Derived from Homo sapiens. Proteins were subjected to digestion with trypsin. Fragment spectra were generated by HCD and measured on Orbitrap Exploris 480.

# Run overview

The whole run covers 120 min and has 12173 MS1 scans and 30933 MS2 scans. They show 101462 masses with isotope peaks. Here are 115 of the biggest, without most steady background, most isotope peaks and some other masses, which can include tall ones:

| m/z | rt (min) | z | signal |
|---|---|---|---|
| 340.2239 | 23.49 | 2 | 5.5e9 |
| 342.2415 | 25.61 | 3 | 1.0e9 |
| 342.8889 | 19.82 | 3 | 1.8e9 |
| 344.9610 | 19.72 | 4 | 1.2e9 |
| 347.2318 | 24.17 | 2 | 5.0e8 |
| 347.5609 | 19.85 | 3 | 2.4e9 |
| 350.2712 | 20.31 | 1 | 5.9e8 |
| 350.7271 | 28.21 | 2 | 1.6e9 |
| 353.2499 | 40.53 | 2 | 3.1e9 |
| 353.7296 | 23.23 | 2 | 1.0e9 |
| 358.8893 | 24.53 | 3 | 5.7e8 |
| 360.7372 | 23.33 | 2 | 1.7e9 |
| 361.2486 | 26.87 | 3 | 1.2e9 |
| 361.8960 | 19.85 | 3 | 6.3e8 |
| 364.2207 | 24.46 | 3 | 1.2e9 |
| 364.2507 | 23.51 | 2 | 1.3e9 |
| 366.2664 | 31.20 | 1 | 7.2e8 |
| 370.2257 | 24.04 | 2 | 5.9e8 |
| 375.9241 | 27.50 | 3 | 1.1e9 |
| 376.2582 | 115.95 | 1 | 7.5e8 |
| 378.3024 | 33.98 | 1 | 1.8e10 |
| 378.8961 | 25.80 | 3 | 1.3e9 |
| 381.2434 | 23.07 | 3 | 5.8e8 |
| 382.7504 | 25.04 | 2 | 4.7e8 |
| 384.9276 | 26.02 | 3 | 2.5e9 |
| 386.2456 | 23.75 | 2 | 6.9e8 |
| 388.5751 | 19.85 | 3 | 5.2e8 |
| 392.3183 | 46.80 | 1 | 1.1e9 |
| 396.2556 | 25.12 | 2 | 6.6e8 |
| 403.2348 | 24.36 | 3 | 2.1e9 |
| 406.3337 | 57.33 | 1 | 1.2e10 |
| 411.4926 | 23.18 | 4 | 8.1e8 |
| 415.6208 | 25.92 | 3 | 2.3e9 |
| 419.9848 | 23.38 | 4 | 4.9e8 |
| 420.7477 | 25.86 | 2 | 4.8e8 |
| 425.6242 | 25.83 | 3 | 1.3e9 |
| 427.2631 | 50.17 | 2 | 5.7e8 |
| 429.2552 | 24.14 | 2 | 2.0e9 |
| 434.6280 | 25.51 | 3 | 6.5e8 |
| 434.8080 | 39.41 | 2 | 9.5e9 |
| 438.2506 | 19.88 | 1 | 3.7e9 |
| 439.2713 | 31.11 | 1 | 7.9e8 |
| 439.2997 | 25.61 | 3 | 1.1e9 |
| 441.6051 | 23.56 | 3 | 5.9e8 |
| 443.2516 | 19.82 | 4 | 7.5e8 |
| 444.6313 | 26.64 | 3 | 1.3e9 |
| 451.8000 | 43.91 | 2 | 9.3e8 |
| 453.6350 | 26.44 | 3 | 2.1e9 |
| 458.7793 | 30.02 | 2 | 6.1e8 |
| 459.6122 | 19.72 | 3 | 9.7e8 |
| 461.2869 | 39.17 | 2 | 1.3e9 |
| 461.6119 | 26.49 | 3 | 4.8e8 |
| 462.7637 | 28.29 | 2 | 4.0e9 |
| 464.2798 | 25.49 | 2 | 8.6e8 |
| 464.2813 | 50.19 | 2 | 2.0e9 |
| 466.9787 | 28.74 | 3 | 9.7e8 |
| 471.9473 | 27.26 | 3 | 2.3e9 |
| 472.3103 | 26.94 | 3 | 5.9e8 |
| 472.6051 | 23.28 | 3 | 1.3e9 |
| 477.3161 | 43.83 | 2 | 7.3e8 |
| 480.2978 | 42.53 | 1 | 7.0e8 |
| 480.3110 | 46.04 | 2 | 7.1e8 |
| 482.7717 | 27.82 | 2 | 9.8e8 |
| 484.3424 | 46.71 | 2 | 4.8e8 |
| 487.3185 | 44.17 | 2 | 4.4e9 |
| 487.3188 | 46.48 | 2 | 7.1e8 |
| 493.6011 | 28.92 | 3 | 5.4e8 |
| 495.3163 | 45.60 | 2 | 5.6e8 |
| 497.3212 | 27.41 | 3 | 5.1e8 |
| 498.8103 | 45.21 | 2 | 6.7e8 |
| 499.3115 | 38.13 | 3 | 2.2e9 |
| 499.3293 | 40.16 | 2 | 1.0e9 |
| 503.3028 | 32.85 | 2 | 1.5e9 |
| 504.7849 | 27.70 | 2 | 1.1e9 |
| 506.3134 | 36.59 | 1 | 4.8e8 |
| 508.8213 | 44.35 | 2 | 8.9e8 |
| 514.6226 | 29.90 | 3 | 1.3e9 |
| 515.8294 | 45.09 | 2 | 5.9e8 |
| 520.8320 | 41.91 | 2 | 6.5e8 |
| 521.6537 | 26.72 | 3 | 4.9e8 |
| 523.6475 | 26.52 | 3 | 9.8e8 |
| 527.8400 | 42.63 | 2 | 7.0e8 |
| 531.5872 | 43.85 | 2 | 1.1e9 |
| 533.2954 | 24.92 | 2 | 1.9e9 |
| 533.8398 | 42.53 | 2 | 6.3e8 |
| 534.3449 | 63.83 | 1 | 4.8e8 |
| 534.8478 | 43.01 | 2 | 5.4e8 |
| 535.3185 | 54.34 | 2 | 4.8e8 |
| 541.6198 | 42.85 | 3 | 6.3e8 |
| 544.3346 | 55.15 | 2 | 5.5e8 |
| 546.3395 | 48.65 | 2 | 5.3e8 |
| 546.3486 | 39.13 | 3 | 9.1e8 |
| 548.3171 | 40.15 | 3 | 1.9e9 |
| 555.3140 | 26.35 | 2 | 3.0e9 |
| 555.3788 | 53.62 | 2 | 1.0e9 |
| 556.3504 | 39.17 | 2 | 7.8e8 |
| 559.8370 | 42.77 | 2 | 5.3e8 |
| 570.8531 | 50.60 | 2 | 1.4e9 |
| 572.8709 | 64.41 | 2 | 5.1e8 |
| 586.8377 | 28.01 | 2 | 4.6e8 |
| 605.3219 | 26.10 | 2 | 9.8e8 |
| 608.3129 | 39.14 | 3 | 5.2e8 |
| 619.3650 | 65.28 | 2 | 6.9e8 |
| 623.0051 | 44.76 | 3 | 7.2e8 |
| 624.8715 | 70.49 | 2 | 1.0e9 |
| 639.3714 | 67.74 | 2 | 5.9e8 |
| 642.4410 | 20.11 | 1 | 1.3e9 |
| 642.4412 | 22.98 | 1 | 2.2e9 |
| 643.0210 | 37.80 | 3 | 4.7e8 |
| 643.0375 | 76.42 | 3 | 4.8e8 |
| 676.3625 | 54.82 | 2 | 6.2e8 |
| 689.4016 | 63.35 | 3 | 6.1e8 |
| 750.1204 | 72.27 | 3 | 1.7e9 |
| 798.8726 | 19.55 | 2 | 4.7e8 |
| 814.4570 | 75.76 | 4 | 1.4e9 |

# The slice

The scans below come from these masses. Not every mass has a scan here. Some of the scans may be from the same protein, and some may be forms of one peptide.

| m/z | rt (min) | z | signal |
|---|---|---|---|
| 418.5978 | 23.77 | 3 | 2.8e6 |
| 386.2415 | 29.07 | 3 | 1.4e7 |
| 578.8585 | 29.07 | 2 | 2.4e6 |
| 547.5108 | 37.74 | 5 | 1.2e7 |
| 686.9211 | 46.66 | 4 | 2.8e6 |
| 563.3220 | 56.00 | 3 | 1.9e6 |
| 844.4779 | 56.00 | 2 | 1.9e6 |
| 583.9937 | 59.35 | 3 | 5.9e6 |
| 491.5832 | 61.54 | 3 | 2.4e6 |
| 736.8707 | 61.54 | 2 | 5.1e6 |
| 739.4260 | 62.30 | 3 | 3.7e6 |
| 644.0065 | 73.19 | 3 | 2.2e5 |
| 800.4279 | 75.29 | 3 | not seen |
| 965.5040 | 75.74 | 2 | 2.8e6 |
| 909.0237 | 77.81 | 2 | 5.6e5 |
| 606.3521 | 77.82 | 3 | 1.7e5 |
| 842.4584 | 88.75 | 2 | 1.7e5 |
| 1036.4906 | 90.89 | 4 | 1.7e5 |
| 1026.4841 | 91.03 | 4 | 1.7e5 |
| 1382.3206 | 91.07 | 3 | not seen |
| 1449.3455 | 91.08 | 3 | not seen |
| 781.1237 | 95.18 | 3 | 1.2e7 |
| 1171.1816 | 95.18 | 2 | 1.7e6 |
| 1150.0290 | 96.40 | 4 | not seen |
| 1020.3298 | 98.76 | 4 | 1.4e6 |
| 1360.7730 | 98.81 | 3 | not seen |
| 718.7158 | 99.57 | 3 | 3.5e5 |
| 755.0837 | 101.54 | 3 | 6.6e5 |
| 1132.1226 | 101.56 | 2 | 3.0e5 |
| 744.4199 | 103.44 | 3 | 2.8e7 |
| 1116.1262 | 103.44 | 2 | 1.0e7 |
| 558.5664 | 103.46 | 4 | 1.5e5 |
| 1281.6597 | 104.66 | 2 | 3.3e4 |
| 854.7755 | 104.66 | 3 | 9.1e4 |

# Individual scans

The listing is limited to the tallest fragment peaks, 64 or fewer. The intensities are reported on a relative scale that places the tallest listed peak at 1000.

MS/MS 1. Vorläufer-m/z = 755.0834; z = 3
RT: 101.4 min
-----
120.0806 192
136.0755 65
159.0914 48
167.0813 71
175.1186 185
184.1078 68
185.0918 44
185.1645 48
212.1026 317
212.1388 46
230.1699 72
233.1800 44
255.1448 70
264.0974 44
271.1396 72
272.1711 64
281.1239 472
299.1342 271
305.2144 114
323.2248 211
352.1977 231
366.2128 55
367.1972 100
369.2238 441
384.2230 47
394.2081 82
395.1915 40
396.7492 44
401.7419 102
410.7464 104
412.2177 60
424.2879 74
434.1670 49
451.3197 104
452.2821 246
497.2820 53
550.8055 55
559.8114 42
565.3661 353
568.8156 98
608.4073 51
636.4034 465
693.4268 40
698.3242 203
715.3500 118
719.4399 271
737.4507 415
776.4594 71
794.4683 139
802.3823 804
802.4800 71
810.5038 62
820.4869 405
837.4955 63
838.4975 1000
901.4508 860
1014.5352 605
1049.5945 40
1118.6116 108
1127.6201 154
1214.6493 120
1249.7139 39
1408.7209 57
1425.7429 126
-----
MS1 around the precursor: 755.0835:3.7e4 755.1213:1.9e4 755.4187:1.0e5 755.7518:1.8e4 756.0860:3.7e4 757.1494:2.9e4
Marked peaks:
175.1186,y1 +R
272.1711,y2 +P
369.2238,y3 +P
497.2820,y4 +Q
715.3500,y5 +W(+31.99)
802.3823,y6 +S
901.4508,y7 +V
1014.5352,y8 +L
1127.6201,y9 +L
1214.6493,y10 +S
1425.7429,y12 +PN
452.2821,b1 +(+304.21)-F
565.3661,b2 +L
636.4034,b3 +A
737.4507,b4 +T
838.4975,b5 +T
1049.5945,b7 +PN
1249.7139,b9 +SL
255.1448,y2-NH3
352.1977,y3-NH3
698.3242,y5-NH3
1408.7209,y12-NH3
719.4399,b4-H2O
820.4869,b5-H2O
1118.6116,b8-H2O
424.2879,a1
608.4073,a3
810.5038,a5
184.1078,PN-CO internal
212.1026,PN internal
281.1239,PNS-H2O internal
299.1342,PNS internal
412.2177,PNSL internal
434.1670,SW(+31.99)Q internal
120.0806,imm(F)
159.0914,imm(W)
305.2144,whole tag
Plausible peptides: {"(+304.21)-FLATTPNSLLVSW(+31.99)QPPR": "highly likely, 90%"}

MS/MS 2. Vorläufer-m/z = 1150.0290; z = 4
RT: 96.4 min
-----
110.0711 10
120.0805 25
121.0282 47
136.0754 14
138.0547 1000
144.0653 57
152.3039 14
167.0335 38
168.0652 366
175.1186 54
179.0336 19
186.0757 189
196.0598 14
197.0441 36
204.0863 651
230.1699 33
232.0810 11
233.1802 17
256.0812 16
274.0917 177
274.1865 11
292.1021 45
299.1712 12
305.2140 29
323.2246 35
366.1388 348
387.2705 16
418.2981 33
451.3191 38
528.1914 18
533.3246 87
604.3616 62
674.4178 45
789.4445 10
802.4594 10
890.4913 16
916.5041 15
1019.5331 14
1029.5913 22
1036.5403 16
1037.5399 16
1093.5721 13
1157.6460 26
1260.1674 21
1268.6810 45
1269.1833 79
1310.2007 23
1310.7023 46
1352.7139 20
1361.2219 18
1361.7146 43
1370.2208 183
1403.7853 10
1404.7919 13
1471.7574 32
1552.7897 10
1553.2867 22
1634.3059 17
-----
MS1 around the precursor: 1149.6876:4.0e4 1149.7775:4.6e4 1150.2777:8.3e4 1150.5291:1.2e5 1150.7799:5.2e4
Marked peaks:
175.1186,y1 +R
274.1865,y2 +V
387.2705,y3 +L
674.4178,y6 +STV
789.4445,y7 +D
890.4913,y8 +T
1019.5331,y9 +E
418.2981,b1 +(+304.21)-L
533.3246,b2 +D
604.3616,b3 +A
802.4594,b5 +PT
916.5041,b6 +N
1029.5913,b7 +L
1157.6460,b8 +Q
1403.7853,b10 +FV
1361.7146,y12-H2O
138.0547,oxonium HexNAc fragment
144.0653,oxonium HexNAc fragment
168.0652,oxonium HexNAc-2H2O
186.0757,oxonium HexNAc-H2O
204.0863,oxonium HexNAc
366.1388,oxonium HexHexNAc
528.1914,oxonium Hex2HexNAc
1268.6810,Y0++
1370.2208,Y1++
1471.7574,Y2++
1552.7897,Y3++
120.0805,imm(F)
305.2140,whole tag
1269.1833,Y0++ M+1
1404.7919,b10 M+1
1553.2867,Y3++ M+1
Plausible peptides: {"(+304.21)-LDAPTNLQFVNETDSTVLVR carrying about 2061 Da of N-glycan of unsettled composition": "highly likely, 90%"}

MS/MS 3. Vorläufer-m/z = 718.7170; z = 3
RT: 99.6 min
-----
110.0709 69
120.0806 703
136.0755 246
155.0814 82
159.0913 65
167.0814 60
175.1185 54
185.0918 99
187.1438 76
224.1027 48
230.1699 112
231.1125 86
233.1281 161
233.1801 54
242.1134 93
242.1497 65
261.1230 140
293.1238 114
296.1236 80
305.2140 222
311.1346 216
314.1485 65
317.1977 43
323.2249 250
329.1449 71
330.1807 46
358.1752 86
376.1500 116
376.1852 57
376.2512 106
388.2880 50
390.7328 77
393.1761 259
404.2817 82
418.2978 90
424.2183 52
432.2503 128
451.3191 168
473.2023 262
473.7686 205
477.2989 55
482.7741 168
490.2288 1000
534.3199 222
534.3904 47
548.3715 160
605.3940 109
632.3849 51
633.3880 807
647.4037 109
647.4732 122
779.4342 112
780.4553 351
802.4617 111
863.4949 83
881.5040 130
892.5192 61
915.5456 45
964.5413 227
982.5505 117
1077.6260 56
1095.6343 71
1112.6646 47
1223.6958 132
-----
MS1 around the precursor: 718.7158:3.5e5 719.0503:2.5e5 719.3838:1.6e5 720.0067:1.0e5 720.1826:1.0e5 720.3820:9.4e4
Marked peaks:
296.1236,y2 +YN
393.1761,y3 +P
490.2288,y4 +P
376.2512,b1 +(+304.21)-A
477.2989,b2 +T
534.3199,b3 +G
633.3880,b4 +V
780.4553,b5 +F
881.5040,b6 +T
982.5505,b7 +T
1095.6343,b8 +L
1223.6958,b9 +Q
376.1500,y3-NH3
473.2023,y4-NH3
863.4949,b6-H2O
964.5413,b7-H2O
1077.6260,b8-H2O
605.3940,a4
155.0814,PG internal
224.1027,PGS-H2O internal
233.1281,PY-CO internal
242.1134,PGS internal
242.1497,LQ internal
261.1230,PY internal
329.1449,PGSS internal
358.1752,PPY internal
120.0806,imm(F)
136.0755,imm(Y)
305.2140,whole tag
Plausible peptides: {"(+304.21)-ATGVFTTLQPGSSIPPYN": "almost certain, 99%"}

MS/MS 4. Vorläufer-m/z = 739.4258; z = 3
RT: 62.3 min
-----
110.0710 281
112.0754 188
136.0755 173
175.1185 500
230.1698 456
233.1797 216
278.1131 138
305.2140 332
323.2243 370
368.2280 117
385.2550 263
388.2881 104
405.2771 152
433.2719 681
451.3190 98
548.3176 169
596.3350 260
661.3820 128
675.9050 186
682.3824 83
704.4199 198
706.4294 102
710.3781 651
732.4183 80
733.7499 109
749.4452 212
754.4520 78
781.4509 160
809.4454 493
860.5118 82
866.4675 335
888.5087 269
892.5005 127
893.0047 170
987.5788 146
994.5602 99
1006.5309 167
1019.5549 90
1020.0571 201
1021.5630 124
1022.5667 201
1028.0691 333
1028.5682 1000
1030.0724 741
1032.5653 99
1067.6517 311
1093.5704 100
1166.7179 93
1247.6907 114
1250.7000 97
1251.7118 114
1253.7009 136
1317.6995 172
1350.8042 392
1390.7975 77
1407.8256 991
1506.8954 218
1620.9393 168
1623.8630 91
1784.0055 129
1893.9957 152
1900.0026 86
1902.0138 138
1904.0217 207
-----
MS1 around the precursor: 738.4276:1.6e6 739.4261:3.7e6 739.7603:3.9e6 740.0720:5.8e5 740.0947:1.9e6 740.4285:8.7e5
Marked peaks:
175.1185,y1 +R
385.2550,y3 +PL
548.3176,y4 +Y
1067.6517,y6 +SK(+304.21)
1166.7179,y7 +V
1350.8042,y9 +PS
675.9050,y9++
1407.8256,y10 +G
704.4199,y10++
1506.8954,y11 +V
1620.9393,y12 +N
1784.0055,y13 +Y
892.5005,y13++
433.2719,b1 +(+304.21)-Q
596.3350,b2 +Y
710.3781,b3 +N
809.4454,b4 +V
866.4675,b5 +G
368.2280,y3-NH3
1390.7975,y10-NH3
405.2771,a1
682.3824,a3
781.4509,a4
733.7499,p-NH3+++
278.1131,YN internal
136.0755,imm(Y)
305.2140,whole tag
893.0047,y13++ M+1
Plausible peptides: {"(+304.21)-QYNVGPSVSK(+304.21)YPLR": "almost certain, 99%"}

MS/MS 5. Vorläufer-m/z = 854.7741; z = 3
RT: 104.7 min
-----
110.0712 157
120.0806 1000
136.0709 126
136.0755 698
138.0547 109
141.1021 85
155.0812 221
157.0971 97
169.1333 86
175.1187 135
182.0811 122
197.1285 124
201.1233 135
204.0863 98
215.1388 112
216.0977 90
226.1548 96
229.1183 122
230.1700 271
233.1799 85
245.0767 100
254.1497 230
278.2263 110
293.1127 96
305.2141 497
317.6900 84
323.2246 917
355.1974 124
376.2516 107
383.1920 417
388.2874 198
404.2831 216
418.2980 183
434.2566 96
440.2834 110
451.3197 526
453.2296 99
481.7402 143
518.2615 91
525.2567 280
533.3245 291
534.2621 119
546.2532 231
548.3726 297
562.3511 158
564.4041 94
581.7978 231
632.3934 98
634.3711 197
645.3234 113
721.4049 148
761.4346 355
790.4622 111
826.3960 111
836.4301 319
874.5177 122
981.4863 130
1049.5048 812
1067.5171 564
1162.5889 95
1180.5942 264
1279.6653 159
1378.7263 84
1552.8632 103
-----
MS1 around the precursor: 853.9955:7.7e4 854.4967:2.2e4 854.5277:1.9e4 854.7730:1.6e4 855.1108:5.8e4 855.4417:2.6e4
Marked peaks:
182.0811,y1 +Y
826.3960,y7
434.2566,b1 +(+304.21)-E
533.3245,b2 +V
634.3711,b3 +T
721.4049,b4 +S
836.4301,b5 +D
1067.5171,b8 +SGS
1180.5942,b9 +I
1279.6653,b10 +V
1378.7263,b11 +V
1049.5048,b8-H2O
1162.5889,b9-H2O
254.1497,PGV internal
355.1974,TPGV internal
383.1920,PGVE internal
546.2532,PGVEY internal
645.3234,PGVEYV internal
136.0755,imm(Y)
305.2141,whole tag
Plausible peptides: {"(+304.21)-EVTSDSGSIVVSGLTPGVEYVY": "almost certain, 99%"}

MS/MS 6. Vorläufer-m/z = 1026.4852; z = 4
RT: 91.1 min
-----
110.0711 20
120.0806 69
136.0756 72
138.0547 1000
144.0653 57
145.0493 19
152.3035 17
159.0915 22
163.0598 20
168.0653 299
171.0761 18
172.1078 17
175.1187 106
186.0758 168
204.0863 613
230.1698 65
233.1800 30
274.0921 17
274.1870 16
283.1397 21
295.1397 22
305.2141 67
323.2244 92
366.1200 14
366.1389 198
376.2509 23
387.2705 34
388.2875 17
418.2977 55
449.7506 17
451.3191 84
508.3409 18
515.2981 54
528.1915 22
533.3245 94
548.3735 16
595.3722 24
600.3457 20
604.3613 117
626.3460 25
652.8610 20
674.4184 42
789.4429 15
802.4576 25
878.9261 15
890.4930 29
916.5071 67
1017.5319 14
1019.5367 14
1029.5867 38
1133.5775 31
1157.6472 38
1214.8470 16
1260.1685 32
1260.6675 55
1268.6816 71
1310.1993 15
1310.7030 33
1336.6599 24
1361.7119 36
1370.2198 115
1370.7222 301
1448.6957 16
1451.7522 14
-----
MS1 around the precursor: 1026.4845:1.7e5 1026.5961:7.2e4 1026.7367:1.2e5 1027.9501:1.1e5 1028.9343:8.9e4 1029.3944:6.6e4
Marked peaks:
175.1187,y1 +R
274.1870,y2 +V
387.2705,y3 +L
674.4184,y6 +STV
789.4429,y7 +D
890.4930,y8 +T
1019.5367,y9 +E
1133.5775,y10 +N
418.2977,b1 +(+304.21)-L
533.3245,b2 +D
604.3613,b3 +A
802.4576,b5 +PT
916.5071,b6 +N
1029.5867,b7 +L
1157.6472,b8 +Q
1361.7119,y12-H2O
138.0547,oxonium HexNAc fragment
144.0653,oxonium HexNAc fragment
168.0653,oxonium HexNAc-2H2O
186.0758,oxonium HexNAc-H2O
204.0863,oxonium HexNAc
366.1389,oxonium HexHexNAc
528.1915,oxonium Hex2HexNAc
1268.6816,Y0++
1370.2198,Y1++
120.0806,imm(F)
305.2141,whole tag
1370.7222,Y1++ M+1
Plausible peptides: {"(+304.21)-LDAPTNLQFVNETDSTVLVR carrying about 1566 Da of N-glycan of unsettled composition, taking the precursor as the M+1 isotope peak": "highly likely, 90%"}

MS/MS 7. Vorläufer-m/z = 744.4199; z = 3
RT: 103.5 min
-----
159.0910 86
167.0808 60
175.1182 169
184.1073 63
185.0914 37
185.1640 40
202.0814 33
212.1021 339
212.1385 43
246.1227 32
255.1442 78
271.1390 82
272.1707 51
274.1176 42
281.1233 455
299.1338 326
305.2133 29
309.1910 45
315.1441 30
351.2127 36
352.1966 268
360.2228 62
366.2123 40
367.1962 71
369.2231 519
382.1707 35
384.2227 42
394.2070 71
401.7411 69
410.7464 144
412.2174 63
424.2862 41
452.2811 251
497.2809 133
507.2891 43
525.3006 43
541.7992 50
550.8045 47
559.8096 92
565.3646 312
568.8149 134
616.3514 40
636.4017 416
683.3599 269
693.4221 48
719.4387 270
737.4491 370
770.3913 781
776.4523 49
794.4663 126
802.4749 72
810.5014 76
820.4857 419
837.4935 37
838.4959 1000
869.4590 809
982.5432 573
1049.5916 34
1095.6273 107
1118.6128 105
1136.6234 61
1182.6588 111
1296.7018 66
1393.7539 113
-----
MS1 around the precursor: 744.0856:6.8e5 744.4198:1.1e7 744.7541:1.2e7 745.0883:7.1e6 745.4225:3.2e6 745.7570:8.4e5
Compared with scan 1, the neutral mass is about 31.99 Da lighter. Shared peaks include that scan's b3, b4, b5, b7, y1, y2, y3 and y4. Shifted by that mass: scan 1's y5 to 683.3599, y6 to 770.3913, y7 to 869.4590, y8 to 982.5432, y9 to 1095.6273.
Marked peaks:
175.1182,y1 +R
272.1707,y2 +P
369.2231,y3 +P
497.2809,y4 +Q
683.3599,y5 +W
770.3913,y6 +S
869.4590,y7 +V
982.5432,y8 +L
1095.6273,y9 +L
1182.6588,y10 +S
1296.7018,y11 +N
1393.7539,y12 +P
452.2811,b1 +(+304.21)-F
565.3646,b2 +L
636.4017,b3 +A
737.4491,b4 +T
838.4959,b5 +T
1049.5916,b7 +PN
1136.6234,b8 +S
255.1442,y2-NH3
351.2127,y3-H2O
352.1966,y3-NH3
719.4387,b4-H2O
820.4857,b5-H2O
1118.6128,b8-H2O
424.2862,a1
810.5014,a5
184.1073,PN-CO internal
202.0814,NS internal
212.1021,PN internal
246.1227,SW-CO internal
274.1176,SW internal
281.1233,PNS-H2O internal
299.1338,PNS internal
315.1441,WQ internal
412.2174,PNSL internal
525.3006,PNSLL internal
159.0910,imm(W)
305.2133,whole tag
Plausible peptides: {"(+304.21)-FLATTPNSLLVSWQPPR": "almost certain, 99%"}

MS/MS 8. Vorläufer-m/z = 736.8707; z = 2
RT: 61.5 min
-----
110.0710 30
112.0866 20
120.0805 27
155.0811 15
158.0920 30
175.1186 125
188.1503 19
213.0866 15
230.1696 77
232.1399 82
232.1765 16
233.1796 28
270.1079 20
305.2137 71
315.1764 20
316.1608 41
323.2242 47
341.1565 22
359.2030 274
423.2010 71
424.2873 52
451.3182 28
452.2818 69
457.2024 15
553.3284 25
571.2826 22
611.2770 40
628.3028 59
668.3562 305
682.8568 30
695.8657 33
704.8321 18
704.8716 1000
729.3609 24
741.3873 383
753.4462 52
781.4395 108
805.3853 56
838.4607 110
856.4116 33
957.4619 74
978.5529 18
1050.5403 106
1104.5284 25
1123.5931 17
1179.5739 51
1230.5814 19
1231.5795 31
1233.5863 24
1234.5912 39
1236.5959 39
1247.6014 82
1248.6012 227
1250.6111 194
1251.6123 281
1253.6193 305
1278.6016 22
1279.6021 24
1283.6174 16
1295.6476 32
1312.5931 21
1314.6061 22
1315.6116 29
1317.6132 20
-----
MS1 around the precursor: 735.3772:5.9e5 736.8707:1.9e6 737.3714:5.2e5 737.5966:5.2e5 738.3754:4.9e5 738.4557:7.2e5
Marked peaks:
175.1186,y1 +R
423.2010,y3 +TM(+15.99)
805.3853,y7
452.2818,b1 +(+304.21)-F
553.3284,b2 +T
668.3562,b3 +N(+0.98)
781.4395,b4 +I
838.4607,b5 +G
1050.5403,b7 +PD
158.0920,y1-NH3
359.2030,y3-CH4SO
571.2826,y5-CH4SO
628.3028,y6-CH4SO
741.3873,y7-CH4SO
856.4116,y8-CH4SO
957.4619,y9-CH4SO
424.2873,a1
753.4462,a4
704.8716,p-CH4SO++
270.1079,GPD internal
112.0866,imm(R-NH3)
120.0805,imm(F)
305.2137,whole tag
Plausible peptides: {"(+304.21)-FTN(+0.98)IGPDTM(+15.99)R": "almost certain, 99%"}

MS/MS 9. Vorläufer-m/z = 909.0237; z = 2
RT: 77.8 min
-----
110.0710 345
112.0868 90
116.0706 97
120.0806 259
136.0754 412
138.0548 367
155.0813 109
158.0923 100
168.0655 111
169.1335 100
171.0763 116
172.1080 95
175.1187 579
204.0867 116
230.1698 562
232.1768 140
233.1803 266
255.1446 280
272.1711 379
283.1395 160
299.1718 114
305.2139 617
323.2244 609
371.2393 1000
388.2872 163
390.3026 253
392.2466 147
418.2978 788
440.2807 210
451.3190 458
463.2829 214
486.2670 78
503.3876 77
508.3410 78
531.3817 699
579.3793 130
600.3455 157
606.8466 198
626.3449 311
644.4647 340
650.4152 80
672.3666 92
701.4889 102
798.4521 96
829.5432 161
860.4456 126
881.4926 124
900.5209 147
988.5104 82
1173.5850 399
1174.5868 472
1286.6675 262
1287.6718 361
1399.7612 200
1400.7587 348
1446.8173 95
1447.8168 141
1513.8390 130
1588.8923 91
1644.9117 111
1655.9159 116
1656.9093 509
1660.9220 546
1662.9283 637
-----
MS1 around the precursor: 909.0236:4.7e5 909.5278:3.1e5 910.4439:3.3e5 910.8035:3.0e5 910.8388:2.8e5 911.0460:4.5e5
Marked peaks:
175.1187,y1 +R
272.1711,y2 +P
371.2393,y3 +V
486.2670,y4 +D
672.3666,y6 +VS
860.4456,y8 +ST
988.5104,y9 +Q
1173.5850,y11 +GQ
1286.6675,y12 +I
1399.7612,y13 +L
418.2978,b1 +(+304.21)-L
531.3817,b2 +L
644.4647,b3 +I
701.4889,b4 +G
829.5432,b5 +Q
1446.8173,b11
158.0923,y1-NH3
255.1446,y2-NH3
390.3026,a1
503.3876,a2
299.1718,IGQ internal
112.0868,imm(R-NH3)
305.2139,whole tag
1174.5868,y11 M+1
1287.6718,y12 M+1
1447.8168,b11 M+1
Plausible peptides: {"(+304.21)-LLIGQQSTVSDVPR": "almost certain, 99%"}

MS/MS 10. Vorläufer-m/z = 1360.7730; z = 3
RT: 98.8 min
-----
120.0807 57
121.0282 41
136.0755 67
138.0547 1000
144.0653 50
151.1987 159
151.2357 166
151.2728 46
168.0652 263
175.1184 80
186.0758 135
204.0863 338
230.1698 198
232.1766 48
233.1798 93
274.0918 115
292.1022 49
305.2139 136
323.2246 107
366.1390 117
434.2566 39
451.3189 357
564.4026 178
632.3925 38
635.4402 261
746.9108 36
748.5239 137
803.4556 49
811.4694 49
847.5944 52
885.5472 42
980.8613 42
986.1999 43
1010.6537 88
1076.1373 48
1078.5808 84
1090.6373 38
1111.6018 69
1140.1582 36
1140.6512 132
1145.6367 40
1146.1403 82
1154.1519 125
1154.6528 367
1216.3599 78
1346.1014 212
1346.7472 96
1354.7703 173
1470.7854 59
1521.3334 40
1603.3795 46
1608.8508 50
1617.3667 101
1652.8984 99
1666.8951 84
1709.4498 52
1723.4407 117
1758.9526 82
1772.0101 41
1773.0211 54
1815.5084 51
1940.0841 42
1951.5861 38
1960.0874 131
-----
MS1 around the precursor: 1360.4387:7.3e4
Marked peaks:
451.3189,y1 +K(+304.21)
564.4026,y2 +L
635.4402,y3 +A
748.5239,y4 +I
847.5944,y5 +V
1010.6537,y6 +Y
1772.0101,y13
434.2566,b1 +(+304.21)-E
632.3925,b3 +VV
885.5472,b5 +PR
811.4694,b12++
1154.1519,b19++
1145.6367,b19-NH3++
136.0755,imm(Y)
305.2139,whole tag
1146.1403,b19-NH3++ M+1
1154.6528,b19++ M+1
1773.0211,y13 M+1
Plausible peptides: {"(+304.21)-EVVPRPRPGVTEATITGLEPGTEYTIYVIALK(+304.21) selected as M+2": "highly likely, 90%"}

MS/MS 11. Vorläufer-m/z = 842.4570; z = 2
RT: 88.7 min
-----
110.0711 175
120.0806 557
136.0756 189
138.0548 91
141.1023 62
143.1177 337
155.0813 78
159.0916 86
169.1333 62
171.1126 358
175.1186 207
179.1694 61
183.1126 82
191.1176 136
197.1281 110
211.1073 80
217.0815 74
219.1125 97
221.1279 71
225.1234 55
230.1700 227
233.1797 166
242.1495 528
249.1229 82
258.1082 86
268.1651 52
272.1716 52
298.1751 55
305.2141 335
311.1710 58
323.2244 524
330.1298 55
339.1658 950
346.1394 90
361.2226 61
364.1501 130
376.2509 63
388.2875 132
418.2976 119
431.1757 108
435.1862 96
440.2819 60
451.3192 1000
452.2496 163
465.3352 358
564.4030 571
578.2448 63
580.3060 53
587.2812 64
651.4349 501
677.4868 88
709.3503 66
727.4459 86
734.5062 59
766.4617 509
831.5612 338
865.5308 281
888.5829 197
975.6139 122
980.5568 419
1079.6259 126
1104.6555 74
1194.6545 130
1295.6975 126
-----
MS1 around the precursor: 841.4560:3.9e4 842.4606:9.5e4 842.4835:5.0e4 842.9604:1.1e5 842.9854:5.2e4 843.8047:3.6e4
Marked peaks:
451.3192,y1 +K(+304.21)
564.4030,y2 +I
651.4349,y3 +S
766.4617,y4 +D
865.5308,y5 +V
980.5568,y6 +D
1079.6259,y7 +V
1194.6545,y8 +D
1295.6975,y9 +T
171.1126,b2 +GL
242.1495,b3 +A
587.2812,b6-H2O
143.1177,a2
191.1176,AF-CO internal
217.0815,TD internal
219.1125,AF internal
221.1279,FT-CO internal
249.1229,FT internal
330.1298,DVD internal
346.1394,FTD-H2O internal
364.1501,FTD internal
431.1757,TDVD internal
435.1862,AFTD internal
120.0806,imm(F)
305.2141,whole tag
Plausible peptides: {"GLAFTDVDVDSIK(+304.21)": "almost certain, 99%"}

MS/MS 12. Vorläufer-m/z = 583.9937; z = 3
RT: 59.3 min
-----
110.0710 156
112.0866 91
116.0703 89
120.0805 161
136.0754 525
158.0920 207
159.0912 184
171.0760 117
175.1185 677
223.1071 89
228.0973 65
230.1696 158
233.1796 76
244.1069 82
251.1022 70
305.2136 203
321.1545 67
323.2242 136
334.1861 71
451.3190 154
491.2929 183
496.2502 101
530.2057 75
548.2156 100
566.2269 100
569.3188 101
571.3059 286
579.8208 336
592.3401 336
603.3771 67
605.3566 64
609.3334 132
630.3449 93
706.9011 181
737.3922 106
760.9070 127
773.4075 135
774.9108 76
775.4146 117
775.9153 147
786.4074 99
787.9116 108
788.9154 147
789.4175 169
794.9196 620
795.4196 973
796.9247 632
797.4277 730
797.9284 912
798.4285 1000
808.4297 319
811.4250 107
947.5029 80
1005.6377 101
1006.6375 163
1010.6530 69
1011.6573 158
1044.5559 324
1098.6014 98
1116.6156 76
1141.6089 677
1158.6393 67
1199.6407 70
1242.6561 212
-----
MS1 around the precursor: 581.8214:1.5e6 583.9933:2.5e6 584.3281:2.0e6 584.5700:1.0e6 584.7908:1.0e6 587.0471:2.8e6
Marked peaks:
175.1185,y1 +R
496.2502,y4 +TGY
609.3334,y5 +I
737.3922,y6 +Q
808.4297,y7 +A
1158.6393,y10 +PPR
579.8208,y10++
630.3449,y11++ +T
491.2929,b1 +(+304.21)-W
592.3401,b2 +T
706.9011,b10++
158.0920,y1-NH3
321.1545,y2-NH3
947.5029,y8-NH3
1044.5559,y9-NH3
1141.6089,y10-NH3
571.3059,y10-NH3++
1242.6561,y11-NH3
112.0866,imm(R-NH3)
136.0754,imm(Y)
159.0912,imm(W)
305.2136,whole tag
Plausible peptides: {"(+304.21)-WTPPRAQITGYR": "almost certain, 99%"}

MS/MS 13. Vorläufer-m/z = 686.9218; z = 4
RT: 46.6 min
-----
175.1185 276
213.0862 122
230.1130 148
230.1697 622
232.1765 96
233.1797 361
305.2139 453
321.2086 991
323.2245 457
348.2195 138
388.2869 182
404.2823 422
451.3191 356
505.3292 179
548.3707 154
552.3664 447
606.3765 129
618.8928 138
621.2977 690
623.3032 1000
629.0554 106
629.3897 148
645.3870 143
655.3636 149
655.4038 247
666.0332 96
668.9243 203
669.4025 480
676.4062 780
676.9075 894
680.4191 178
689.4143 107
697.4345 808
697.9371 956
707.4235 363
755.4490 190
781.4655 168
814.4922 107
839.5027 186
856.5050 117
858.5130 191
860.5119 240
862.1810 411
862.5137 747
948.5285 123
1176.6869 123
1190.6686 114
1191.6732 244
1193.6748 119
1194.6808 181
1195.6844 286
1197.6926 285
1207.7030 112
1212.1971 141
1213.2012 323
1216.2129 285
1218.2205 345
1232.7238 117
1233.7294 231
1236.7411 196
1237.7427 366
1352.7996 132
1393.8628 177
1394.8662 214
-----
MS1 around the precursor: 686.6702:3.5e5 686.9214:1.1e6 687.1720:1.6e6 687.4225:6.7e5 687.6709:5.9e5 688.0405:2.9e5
Marked peaks:
451.3191,y1 +K(+304.21)
552.3664,y2 +T
668.9243,y7++
1393.8628,y8 +G
697.4345,y8++
404.2823,b1 +(+304.21)-V
505.3292,b2 +T
606.3765,b3 +T
707.4235,b4 +T
618.8928,b6++ +PK(+304.21)
676.4062,b7++ +N(+0.98)
689.4143,b4-H2O
645.3870,PK(+304.21)N(+0.98) internal
305.2139,whole tag
676.9075,b7++ M+1
697.9371,y8++ M+1
1394.8662,y8 M+1
Plausible peptides: {"(+304.21)-VTTTPK(+304.21)N(+0.98)GPGPTK(+304.21)TK(+304.21)": "almost certain, 99%"}

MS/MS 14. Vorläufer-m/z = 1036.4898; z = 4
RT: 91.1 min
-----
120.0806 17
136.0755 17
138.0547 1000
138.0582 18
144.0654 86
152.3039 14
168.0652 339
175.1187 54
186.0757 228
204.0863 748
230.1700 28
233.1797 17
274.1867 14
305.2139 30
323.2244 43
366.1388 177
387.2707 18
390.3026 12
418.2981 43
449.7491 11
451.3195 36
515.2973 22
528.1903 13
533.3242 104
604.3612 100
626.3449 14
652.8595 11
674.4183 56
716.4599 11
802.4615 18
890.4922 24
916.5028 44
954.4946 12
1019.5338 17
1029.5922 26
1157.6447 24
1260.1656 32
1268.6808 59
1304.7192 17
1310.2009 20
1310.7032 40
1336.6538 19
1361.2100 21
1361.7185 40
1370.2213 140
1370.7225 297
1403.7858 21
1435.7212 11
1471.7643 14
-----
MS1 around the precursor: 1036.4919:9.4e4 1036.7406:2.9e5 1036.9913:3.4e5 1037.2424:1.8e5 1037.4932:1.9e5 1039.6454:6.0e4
Marked peaks:
175.1187,y1 +R
274.1867,y2 +V
387.2707,y3 +L
674.4183,y6 +STV
890.4922,y8 +TD
1019.5338,y9 +E
418.2981,b1 +(+304.21)-L
533.3242,b2 +D
604.3612,b3 +A
802.4615,b5 +PT
916.5028,b6 +N
1029.5922,b7 +L
1157.6447,b8 +Q
1304.7192,b9 +F
1403.7858,b10 +V
390.3026,a1
138.0547,oxonium HexNAc fragment
144.0654,oxonium HexNAc fragment
168.0652,oxonium HexNAc-2H2O
186.0757,oxonium HexNAc-H2O
204.0863,oxonium HexNAc
366.1388,oxonium HexHexNAc
528.1903,oxonium Hex2HexNAc
1268.6808,Y0++
1370.2213,Y1++
1471.7643,Y2++
120.0806,imm(F)
305.2139,whole tag
1370.7225,Y1++ M+1
Plausible peptides: {"(+304.21)-LDAPTNLQFVNETDSTVLVR carrying about 1607 Da of N-glycan of unsettled composition": "highly likely, 90%"}

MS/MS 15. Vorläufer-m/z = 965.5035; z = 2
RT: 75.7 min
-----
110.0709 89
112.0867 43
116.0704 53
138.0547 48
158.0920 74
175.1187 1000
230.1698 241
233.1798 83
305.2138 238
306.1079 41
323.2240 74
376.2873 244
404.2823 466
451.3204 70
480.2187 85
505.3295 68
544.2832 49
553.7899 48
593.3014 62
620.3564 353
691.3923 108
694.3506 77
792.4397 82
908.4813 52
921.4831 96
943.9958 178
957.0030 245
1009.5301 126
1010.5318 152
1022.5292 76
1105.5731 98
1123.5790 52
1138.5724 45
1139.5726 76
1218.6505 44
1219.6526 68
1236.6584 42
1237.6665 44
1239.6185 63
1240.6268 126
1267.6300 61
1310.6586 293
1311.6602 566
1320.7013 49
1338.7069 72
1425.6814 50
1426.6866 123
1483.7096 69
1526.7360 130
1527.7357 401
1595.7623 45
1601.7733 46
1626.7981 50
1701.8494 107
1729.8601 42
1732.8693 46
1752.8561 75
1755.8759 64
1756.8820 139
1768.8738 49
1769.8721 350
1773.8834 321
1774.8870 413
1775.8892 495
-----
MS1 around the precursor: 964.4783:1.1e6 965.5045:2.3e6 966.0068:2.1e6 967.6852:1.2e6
Marked peaks:
175.1187,y1 +R
480.2187,y3 +SW(+31.99)
593.3014,y4 +I
694.3506,y5 +T
908.4813,y7 +TI
1009.5301,y8 +T
1138.5724,y9 +E
1239.6185,y10 +T
1310.6586,y11 +A
1425.6814,y12 +D
1526.7360,y13 +T
404.2823,b1 +(+304.21)-V
505.3295,b2 +T
620.3564,b3 +D
691.3923,b4 +A
792.4397,b5 +T
921.4831,b6 +E
1022.5292,b7 +T
1123.5790,b8 +T
1236.6584,b9 +I
158.0920,y1-NH3
1105.5731,b8-H2O
1218.6505,b9-H2O
376.2873,a1
306.1079,SW(+31.99) internal
112.0867,imm(R-NH3)
305.2138,whole tag
1010.5318,y8 M+1
1237.6665,b9 M+1
Plausible peptides: {"(+304.21)-VTDATETTITISW(+31.99)R": "highly likely, 90%"}

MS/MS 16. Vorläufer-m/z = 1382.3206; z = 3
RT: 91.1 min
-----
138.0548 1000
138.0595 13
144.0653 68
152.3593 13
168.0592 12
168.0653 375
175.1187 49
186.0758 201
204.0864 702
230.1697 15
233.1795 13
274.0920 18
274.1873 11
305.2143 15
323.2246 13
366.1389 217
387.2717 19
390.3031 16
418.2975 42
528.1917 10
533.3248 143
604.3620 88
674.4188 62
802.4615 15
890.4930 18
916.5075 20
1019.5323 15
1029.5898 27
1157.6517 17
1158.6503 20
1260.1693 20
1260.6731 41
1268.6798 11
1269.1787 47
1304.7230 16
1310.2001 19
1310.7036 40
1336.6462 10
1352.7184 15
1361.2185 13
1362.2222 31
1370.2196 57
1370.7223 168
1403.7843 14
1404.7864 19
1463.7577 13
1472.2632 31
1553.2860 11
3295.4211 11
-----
Marked peaks:
175.1187,y1 +R
274.1873,y2 +V
387.2717,y3 +L
674.4188,y6 +STV
890.4930,y8 +TD
1019.5323,y9 +E
418.2975,b1 +(+304.21)-L
533.3248,b2 +D
604.3620,b3 +A
802.4615,b5 +PT
916.5075,b6 +N
1029.5898,b7 +L
1157.6517,b8 +Q
1304.7230,b9 +F
1403.7843,b10 +V
390.3031,a1
138.0548,oxonium HexNAc fragment
144.0653,oxonium HexNAc fragment
168.0653,oxonium HexNAc-2H2O
186.0758,oxonium HexNAc-H2O
204.0864,oxonium HexNAc
366.1389,oxonium HexHexNAc
528.1917,oxonium Hex2HexNAc
1268.6798,Y0++
1370.2196,Y1++
305.2143,whole tag
1158.6503,b8 M+1
1370.7223,Y1++ M+1
1404.7864,b10 M+1
Plausible peptides: {"(+304.21)-LDAPTNLQFVNETDSTVLVR, glycosylated (about 1607 Da of glycan, composition uncertain), taking the precursor as the M+2 isotope peak": "highly likely, 90%"}

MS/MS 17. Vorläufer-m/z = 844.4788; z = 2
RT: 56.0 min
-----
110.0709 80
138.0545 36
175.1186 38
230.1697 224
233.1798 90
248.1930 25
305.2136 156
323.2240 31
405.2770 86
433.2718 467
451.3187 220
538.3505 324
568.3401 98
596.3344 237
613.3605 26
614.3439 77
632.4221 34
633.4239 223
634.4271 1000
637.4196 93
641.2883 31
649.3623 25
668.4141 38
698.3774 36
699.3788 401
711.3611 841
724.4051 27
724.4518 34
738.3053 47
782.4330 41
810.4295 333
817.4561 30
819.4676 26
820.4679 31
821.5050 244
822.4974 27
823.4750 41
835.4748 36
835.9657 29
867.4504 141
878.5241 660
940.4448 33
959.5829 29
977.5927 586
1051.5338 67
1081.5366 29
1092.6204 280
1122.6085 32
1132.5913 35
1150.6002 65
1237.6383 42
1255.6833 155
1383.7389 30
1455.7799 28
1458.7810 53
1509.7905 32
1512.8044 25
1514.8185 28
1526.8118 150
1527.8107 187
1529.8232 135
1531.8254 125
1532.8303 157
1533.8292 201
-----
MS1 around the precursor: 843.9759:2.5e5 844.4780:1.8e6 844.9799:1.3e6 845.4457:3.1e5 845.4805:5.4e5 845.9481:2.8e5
Compared with scan 4, this peptide measures about 528.31 Da lighter. Recurring here: that scan's b1 and b2. Moved by the same mass: scan 4's y12 to 1092.6204 (y8 here), y13 to 1255.6833 (y9 here).
Marked peaks:
451.3187,y1 +K(+304.21)
538.3505,y2 +S
637.4196,y3 +V
724.4518,y4 +S
821.5050,y5 +P
878.5241,y6 +G
977.5927,y7 +V
1092.6204,y8 +N(+0.98)
1255.6833,y9 +Y
433.2718,b1 +(+304.21)-Q
596.3344,b2 +Y
711.3611,b3 +N(+0.98)
810.4295,b4 +V
867.4504,b5 +G
1051.5338,b7 +PS
1150.6002,b8 +V
1237.6383,b9 +S
959.5829,y7-H2O
1132.5913,b8-H2O
405.2770,a1
568.3401,a2
782.4330,a4
1122.6085,a8
835.4748,p-H2O++
835.9657,p-NH3++
305.2136,whole tag
Plausible peptides: {"(+304.21)-QYN(+0.98)VGPSVSK(+304.21)": "almost certain, 99%"}

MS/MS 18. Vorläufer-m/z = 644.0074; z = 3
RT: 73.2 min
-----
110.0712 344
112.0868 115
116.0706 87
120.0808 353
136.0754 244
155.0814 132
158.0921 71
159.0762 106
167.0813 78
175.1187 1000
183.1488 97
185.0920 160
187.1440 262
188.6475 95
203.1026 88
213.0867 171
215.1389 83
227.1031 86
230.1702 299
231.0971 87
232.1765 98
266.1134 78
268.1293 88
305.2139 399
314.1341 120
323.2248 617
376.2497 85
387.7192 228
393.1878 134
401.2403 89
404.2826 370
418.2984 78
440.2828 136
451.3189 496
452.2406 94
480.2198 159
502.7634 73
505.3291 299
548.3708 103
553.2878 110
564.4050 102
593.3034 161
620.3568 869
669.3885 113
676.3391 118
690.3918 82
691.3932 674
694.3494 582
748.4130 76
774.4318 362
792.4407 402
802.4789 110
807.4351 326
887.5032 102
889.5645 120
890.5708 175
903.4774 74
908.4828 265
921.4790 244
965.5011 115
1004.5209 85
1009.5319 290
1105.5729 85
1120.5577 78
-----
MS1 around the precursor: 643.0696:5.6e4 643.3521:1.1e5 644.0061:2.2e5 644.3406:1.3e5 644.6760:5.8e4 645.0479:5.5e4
The same neutral mass as scan 15, at another charge, but 3 min earlier. Recurring here: scan 15's b5, b6, y1, y3, y4, y5, y7 and y8.
Marked peaks:
175.1187,y1 +R
393.1878,y2 +W(+31.99)
480.2198,y3 +S
593.3034,y4 +I
694.3494,y5 +T
807.4351,y6 +I
908.4828,y7 +T
1009.5319,y8 +T
404.2826,b1 +(+304.21)-V
505.3291,b2 +T
620.3568,b3 +D
691.3932,b4 +A
792.4407,b5 +T
921.4790,b6 +E
158.0921,y1-NH3
676.3391,y5-H2O
1120.5577,y9-H2O
774.4318,b5-H2O
903.4774,b6-H2O
1004.5209,b7-H2O
1105.5729,b8-H2O
965.5011,p++
185.0920,TT-H2O internal
187.1440,TI-CO internal
203.1026,TT internal
213.0867,TE-H2O internal
215.1389,TI internal
231.0971,TE internal
112.0868,imm(R-NH3)
305.2139,whole tag
Plausible peptides: {"(+304.21)-VTDATETTITISW(+31.99)R": "highly likely, 90%"}

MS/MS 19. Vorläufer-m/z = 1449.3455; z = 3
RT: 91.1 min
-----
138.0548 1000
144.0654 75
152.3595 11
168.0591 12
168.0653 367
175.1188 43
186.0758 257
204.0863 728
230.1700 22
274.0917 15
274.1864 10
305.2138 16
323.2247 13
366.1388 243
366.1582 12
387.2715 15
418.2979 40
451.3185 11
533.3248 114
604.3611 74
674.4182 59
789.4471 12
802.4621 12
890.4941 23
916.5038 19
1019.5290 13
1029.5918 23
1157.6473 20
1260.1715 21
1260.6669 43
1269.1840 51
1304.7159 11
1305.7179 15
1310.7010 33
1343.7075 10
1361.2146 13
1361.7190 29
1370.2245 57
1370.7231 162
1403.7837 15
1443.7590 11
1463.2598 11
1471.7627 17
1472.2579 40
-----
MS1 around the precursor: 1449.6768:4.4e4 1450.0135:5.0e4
Marked peaks:
175.1188,y1 +R
274.1864,y2 +V
387.2715,y3 +L
674.4182,y6 +STV
789.4471,y7 +D
890.4941,y8 +T
1019.5290,y9 +E
418.2979,b1 +(+304.21)-L
533.3248,b2 +D
604.3611,b3 +A
802.4621,b5 +PT
916.5038,b6 +N
1029.5918,b7 +L
1157.6473,b8 +Q
1304.7159,b9 +F
1403.7837,b10 +V
138.0548,oxonium HexNAc fragment
144.0654,oxonium HexNAc fragment
168.0653,oxonium HexNAc-2H2O
186.0758,oxonium HexNAc-H2O
204.0863,oxonium HexNAc
366.1388,oxonium HexHexNAc
1370.2245,Y1++
1471.7627,Y2++
305.2138,whole tag
1305.7179,b9 M+1
1370.7231,Y1++ M+1
1472.2579,Y2++ M+1
Plausible peptides: {"(+304.21)-LDAPTNLQFVNETDSTVLVR plus an N-glycan near 1810 Da; its composition is open": "highly likely, 90%"}

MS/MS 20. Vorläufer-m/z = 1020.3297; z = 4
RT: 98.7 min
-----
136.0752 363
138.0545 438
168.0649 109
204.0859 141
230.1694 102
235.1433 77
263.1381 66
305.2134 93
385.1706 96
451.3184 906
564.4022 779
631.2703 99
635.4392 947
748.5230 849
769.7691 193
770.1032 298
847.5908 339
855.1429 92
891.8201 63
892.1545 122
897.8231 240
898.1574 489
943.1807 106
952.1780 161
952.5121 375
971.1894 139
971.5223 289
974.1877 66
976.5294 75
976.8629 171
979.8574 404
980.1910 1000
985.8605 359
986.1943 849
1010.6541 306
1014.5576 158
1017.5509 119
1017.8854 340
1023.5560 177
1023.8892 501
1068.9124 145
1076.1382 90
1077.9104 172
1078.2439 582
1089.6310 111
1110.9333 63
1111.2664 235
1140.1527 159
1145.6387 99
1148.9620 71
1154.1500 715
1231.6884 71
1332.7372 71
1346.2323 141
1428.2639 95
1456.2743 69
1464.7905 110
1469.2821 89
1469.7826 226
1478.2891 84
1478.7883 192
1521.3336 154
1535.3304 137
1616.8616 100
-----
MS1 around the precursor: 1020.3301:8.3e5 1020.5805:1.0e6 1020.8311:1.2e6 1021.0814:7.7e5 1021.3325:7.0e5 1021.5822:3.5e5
Marked peaks:
451.3184,y1 +K(+304.21)
564.4022,y2 +L
635.4392,y3 +A
748.5230,y4 +I
847.5908,y5 +V
1010.6541,y6 +Y
1089.6310,b18++
1154.1500,b19++ +E
769.7691,b19+++
1346.2323,b23++
897.8231,b23+++
952.1780,b24+++ +Y
1478.2891,b25++ +T
985.8605,b25+++
1023.5560,b26+++ +I
1077.9104,b27+++ +Y
1110.9333,b28+++ +V
1145.6387,b19-NH3++
1469.2821,b25-H2O++
1469.7826,b25-NH3++
235.1433,YV-CO internal
263.1381,YV internal
385.1706,EPGT internal
136.0752,imm(Y)
305.2134,whole tag
770.1032,b19+++ M+1
898.1574,b23+++ M+1
952.5121,b24+++ M+1
986.1943,b25+++ M+1
1023.8892,b26+++ M+1
1078.2439,b27+++ M+1
1111.2664,b28+++ M+1
1478.7883,b25++ M+1
Plausible peptides: {"(+304.21)-EVVPRPRPGVTEATITGLEPGTEYTIYVIALK(+304.21)": "highly likely, 90%"}

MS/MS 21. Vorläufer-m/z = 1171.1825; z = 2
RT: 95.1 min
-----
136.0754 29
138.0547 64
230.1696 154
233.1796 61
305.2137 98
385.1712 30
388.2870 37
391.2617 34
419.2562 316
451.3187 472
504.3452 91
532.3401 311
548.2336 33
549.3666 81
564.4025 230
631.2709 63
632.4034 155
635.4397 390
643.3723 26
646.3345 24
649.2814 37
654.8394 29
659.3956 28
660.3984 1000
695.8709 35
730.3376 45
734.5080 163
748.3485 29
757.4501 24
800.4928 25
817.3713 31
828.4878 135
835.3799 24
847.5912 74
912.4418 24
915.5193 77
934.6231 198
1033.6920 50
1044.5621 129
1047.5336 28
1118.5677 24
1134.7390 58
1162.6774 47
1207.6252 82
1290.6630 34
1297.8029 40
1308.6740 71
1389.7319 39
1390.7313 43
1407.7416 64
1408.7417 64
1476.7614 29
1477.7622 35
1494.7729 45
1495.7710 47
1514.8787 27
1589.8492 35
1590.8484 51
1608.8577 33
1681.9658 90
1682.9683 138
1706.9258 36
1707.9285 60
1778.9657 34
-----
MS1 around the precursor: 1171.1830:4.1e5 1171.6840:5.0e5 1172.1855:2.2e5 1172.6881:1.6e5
Marked peaks:
451.3187,y1 +K(+304.21)
564.4025,y2 +I
635.4397,y3 +A
734.5080,y4 +V
847.5912,y5 +L
934.6231,y6 +S
1033.6920,y7 +V
1134.7390,y8 +T
1297.8029,y9 +Y
1681.9658,y13
419.2562,b1 +(+304.21)-N
532.3401,b2 +L
660.3984,b3 +Q
757.4501,b4 +P
828.4878,b5 +A
915.5193,b6 +S
1044.5621,b7 +E
1207.6252,b8 +Y
1308.6740,b9 +T
1407.7416,b10 +V
1494.7729,b11 +S
1706.9258,b13 +LV
643.3723,b3-NH3
1290.6630,b9-H2O
1389.7319,b10-H2O
1476.7614,b11-H2O
1589.8492,b12-H2O
391.2617,a1
504.3452,a2
632.4034,a3
800.4928,a5
1162.6774,p-NH3++
385.1712,PASE internal
548.2336,PASEY internal
649.2814,PASEYT internal
136.0754,imm(Y)
305.2137,whole tag
1390.7313,b10-H2O M+1
1408.7417,b10 M+1
1477.7622,b11-H2O M+1
1495.7710,b11 M+1
1590.8484,b12-H2O M+1
1682.9683,y13 M+1
1707.9285,b13 M+1
Plausible peptides: {"(+304.21)-NLQPASEYTVSLVAIK(+304.21)": "almost certain, 99%"}

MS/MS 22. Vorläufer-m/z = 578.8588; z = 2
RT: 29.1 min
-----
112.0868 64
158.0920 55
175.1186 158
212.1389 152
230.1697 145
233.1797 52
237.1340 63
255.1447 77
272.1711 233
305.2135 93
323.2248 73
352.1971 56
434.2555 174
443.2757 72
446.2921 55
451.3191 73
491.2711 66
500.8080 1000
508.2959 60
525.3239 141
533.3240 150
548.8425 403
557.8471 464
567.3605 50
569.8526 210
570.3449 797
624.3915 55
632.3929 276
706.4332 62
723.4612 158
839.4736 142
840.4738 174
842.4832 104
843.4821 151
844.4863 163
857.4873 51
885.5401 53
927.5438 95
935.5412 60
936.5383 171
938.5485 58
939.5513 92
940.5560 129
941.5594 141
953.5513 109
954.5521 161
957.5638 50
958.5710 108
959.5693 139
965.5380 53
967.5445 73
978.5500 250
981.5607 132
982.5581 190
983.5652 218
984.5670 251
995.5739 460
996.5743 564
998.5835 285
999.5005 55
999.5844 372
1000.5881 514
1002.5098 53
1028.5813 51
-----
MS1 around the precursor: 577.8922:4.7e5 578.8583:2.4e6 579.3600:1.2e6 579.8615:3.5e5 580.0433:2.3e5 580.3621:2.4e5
Marked peaks:
175.1186,y1 +R
272.1711,y2 +P
525.3239,y4 +PR
624.3915,y5 +V
723.4612,y6 +V
434.2555,b1 +(+304.21)-E
533.3240,b2 +V
632.3929,b3 +V
885.5401,b5 +PR
443.2757,b5++
158.0920,y1-NH3
255.1447,y2-NH3
508.2959,y4-NH3
706.4332,y6-NH3
569.8526,p-H2O++
570.3449,p-NH3++
112.0868,imm(R-NH3)
305.2135,whole tag
Plausible peptides: {"(+304.21)-EVVPRPR": "highly likely, 95%"}

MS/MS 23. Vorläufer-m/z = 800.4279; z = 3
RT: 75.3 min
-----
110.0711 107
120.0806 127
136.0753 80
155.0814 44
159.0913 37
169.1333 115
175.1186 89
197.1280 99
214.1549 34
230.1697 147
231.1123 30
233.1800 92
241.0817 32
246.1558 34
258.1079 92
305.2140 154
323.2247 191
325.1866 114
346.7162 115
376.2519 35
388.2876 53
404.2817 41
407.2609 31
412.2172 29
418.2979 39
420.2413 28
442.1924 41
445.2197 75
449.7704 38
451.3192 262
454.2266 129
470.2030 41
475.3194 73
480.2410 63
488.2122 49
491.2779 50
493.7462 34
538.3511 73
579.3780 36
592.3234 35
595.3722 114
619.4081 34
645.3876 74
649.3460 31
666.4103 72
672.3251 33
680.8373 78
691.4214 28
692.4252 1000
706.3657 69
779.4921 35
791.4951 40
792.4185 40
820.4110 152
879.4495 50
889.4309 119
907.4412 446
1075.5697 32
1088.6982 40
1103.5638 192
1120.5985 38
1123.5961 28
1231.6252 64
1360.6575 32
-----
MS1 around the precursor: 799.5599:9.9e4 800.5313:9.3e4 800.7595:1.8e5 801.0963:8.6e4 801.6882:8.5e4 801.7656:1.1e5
Marked peaks:
451.3192,y1 +K(+304.21)
538.3511,y2 +S
595.3722,y3 +G
692.4252,y4 +P
346.7162,y4++
791.4951,y5 +V
491.2779,b2 +(+304.21)-GE
592.3234,b3 +T
649.3460,b4 +G
706.3657,b5 +G
820.4110,b6 +N
907.4412,b7 +S
1103.5638,b9 +PV
1231.6252,b10 +Q
1360.6575,b11 +E
889.4309,b7-H2O
792.4185,a6
879.4495,a7
1075.5697,a9
155.0814,PG internal
169.1333,PV-CO internal
197.1280,PV internal
258.1079,QE internal
325.1866,PVQ internal
412.2172,SPVQ internal
454.2266,PVQE internal
120.0806,imm(F)
305.2140,whole tag
Plausible peptides: {"(+304.21)-GETGGNSPVQEFTVPGSK(+304.21)": "almost certain, 99%"}

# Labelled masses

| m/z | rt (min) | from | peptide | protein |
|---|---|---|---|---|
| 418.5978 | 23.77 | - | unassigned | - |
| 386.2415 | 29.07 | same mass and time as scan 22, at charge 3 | (+304.21)-EVVPRPR | FN1 |
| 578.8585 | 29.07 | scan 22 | (+304.21)-EVVPRPR | FN1 |
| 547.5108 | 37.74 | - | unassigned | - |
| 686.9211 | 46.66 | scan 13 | (+304.21)-VTTTPK(+304.21)N(+0.98)GPGPTK(+304.21)TK(+304.21) | FN1 |
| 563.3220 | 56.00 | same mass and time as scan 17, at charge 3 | (+304.21)-QYN(+0.98)VGPSVSK(+304.21) | FN1 |
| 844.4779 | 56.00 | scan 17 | (+304.21)-QYN(+0.98)VGPSVSK(+304.21) | FN1 |
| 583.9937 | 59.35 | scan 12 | (+304.21)-WTPPRAQITGYR | FN1 |
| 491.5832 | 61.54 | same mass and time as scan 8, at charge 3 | (+304.21)-FTN(+0.98)IGPDTM(+15.99)R | FN1 |
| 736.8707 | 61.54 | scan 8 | (+304.21)-FTN(+0.98)IGPDTM(+15.99)R | FN1 |
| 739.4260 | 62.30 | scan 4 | (+304.21)-QYNVGPSVSK(+304.21)YPLR | FN1 |
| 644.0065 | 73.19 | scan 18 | (+304.21)-VTDATETTITISW(+31.99)R | FN1 |
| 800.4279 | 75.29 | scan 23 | (+304.21)-GETGGNSPVQEFTVPGSK(+304.21) | FN1 |
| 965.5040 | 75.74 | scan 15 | (+304.21)-VTDATETTITISW(+31.99)R | FN1 |
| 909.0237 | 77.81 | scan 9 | (+304.21)-LLIGQQSTVSDVPR | FN1 |
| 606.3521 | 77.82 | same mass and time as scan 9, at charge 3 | (+304.21)-LLIGQQSTVSDVPR | FN1 |
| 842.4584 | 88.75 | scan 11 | GLAFTDVDVDSIK(+304.21) | FN1 |
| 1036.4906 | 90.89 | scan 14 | (+304.21)-LDAPTNLQFVNETDSTVLVR carrying about 1607 Da of N-glycan of unsettled composition | FN1 |
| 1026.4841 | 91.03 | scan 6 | (+304.21)-LDAPTNLQFVNETDSTVLVR, glycosylated (about 1566 Da of glycan, composition uncertain), taking the precursor as the M+1 isotope peak | FN1 |
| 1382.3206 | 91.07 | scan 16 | (+304.21)-LDAPTNLQFVNETDSTVLVR, glycosylated (about 1607 Da of glycan, composition uncertain), taking the precursor as the M+2 isotope peak | FN1 |
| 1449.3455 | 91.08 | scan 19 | (+304.21)-LDAPTNLQFVNETDSTVLVR with an N-glycan of about 1810 Da, composition not settled | FN1 |
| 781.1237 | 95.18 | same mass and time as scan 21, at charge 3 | (+304.21)-NLQPASEYTVSLVAIK(+304.21) | FN1 |
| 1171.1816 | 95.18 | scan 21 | (+304.21)-NLQPASEYTVSLVAIK(+304.21) | FN1 |
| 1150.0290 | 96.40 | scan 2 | (+304.21)-LDAPTNLQFVNETDSTVLVR plus an N-glycan near 2061 Da; its composition is open | FN1 |
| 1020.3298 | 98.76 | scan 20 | (+304.21)-EVVPRPRPGVTEATITGLEPGTEYTIYVIALK(+304.21) | FN1 |
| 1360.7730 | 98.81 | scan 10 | (+304.21)-EVVPRPRPGVTEATITGLEPGTEYTIYVIALK(+304.21) selected as M+2 | FN1 |
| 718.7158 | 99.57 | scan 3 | (+304.21)-ATGVFTTLQPGSSIPPYN | FN1 |
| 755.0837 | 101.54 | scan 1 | (+304.21)-FLATTPNSLLVSW(+31.99)QPPR | FN1 |
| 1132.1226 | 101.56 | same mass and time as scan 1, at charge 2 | (+304.21)-FLATTPNSLLVSW(+31.99)QPPR | FN1 |
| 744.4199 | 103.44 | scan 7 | (+304.21)-FLATTPNSLLVSWQPPR | FN1 |
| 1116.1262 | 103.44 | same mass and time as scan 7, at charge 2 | (+304.21)-FLATTPNSLLVSWQPPR | FN1 |
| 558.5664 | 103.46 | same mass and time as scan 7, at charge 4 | (+304.21)-FLATTPNSLLVSWQPPR | FN1 |
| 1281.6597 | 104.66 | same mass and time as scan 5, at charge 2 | (+304.21)-EVTSDSGSIVVSGLTPGVEYVY | FN1 |
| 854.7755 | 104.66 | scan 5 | (+304.21)-EVTSDSGSIVVSGLTPGVEYVY | FN1 |

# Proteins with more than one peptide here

- Scans 1, 2, 3, 4, 5, 6, 7, 8, 9, 10, 11, 12, 13, 14, 15, 16, 17, 18, 19, 20, 21, 22 and 23: 16 peptides of Fibronectin (FN1, P02751). These scans cover residues 997-1028, 1041-1070, 1078-1095, 1130-1151, 1366-1375, 1530-1543, 1574-1591, 1665-1679, 1728-1740, 1913-1926, 2002-2018 and 2037-2068 of its 2477 residues.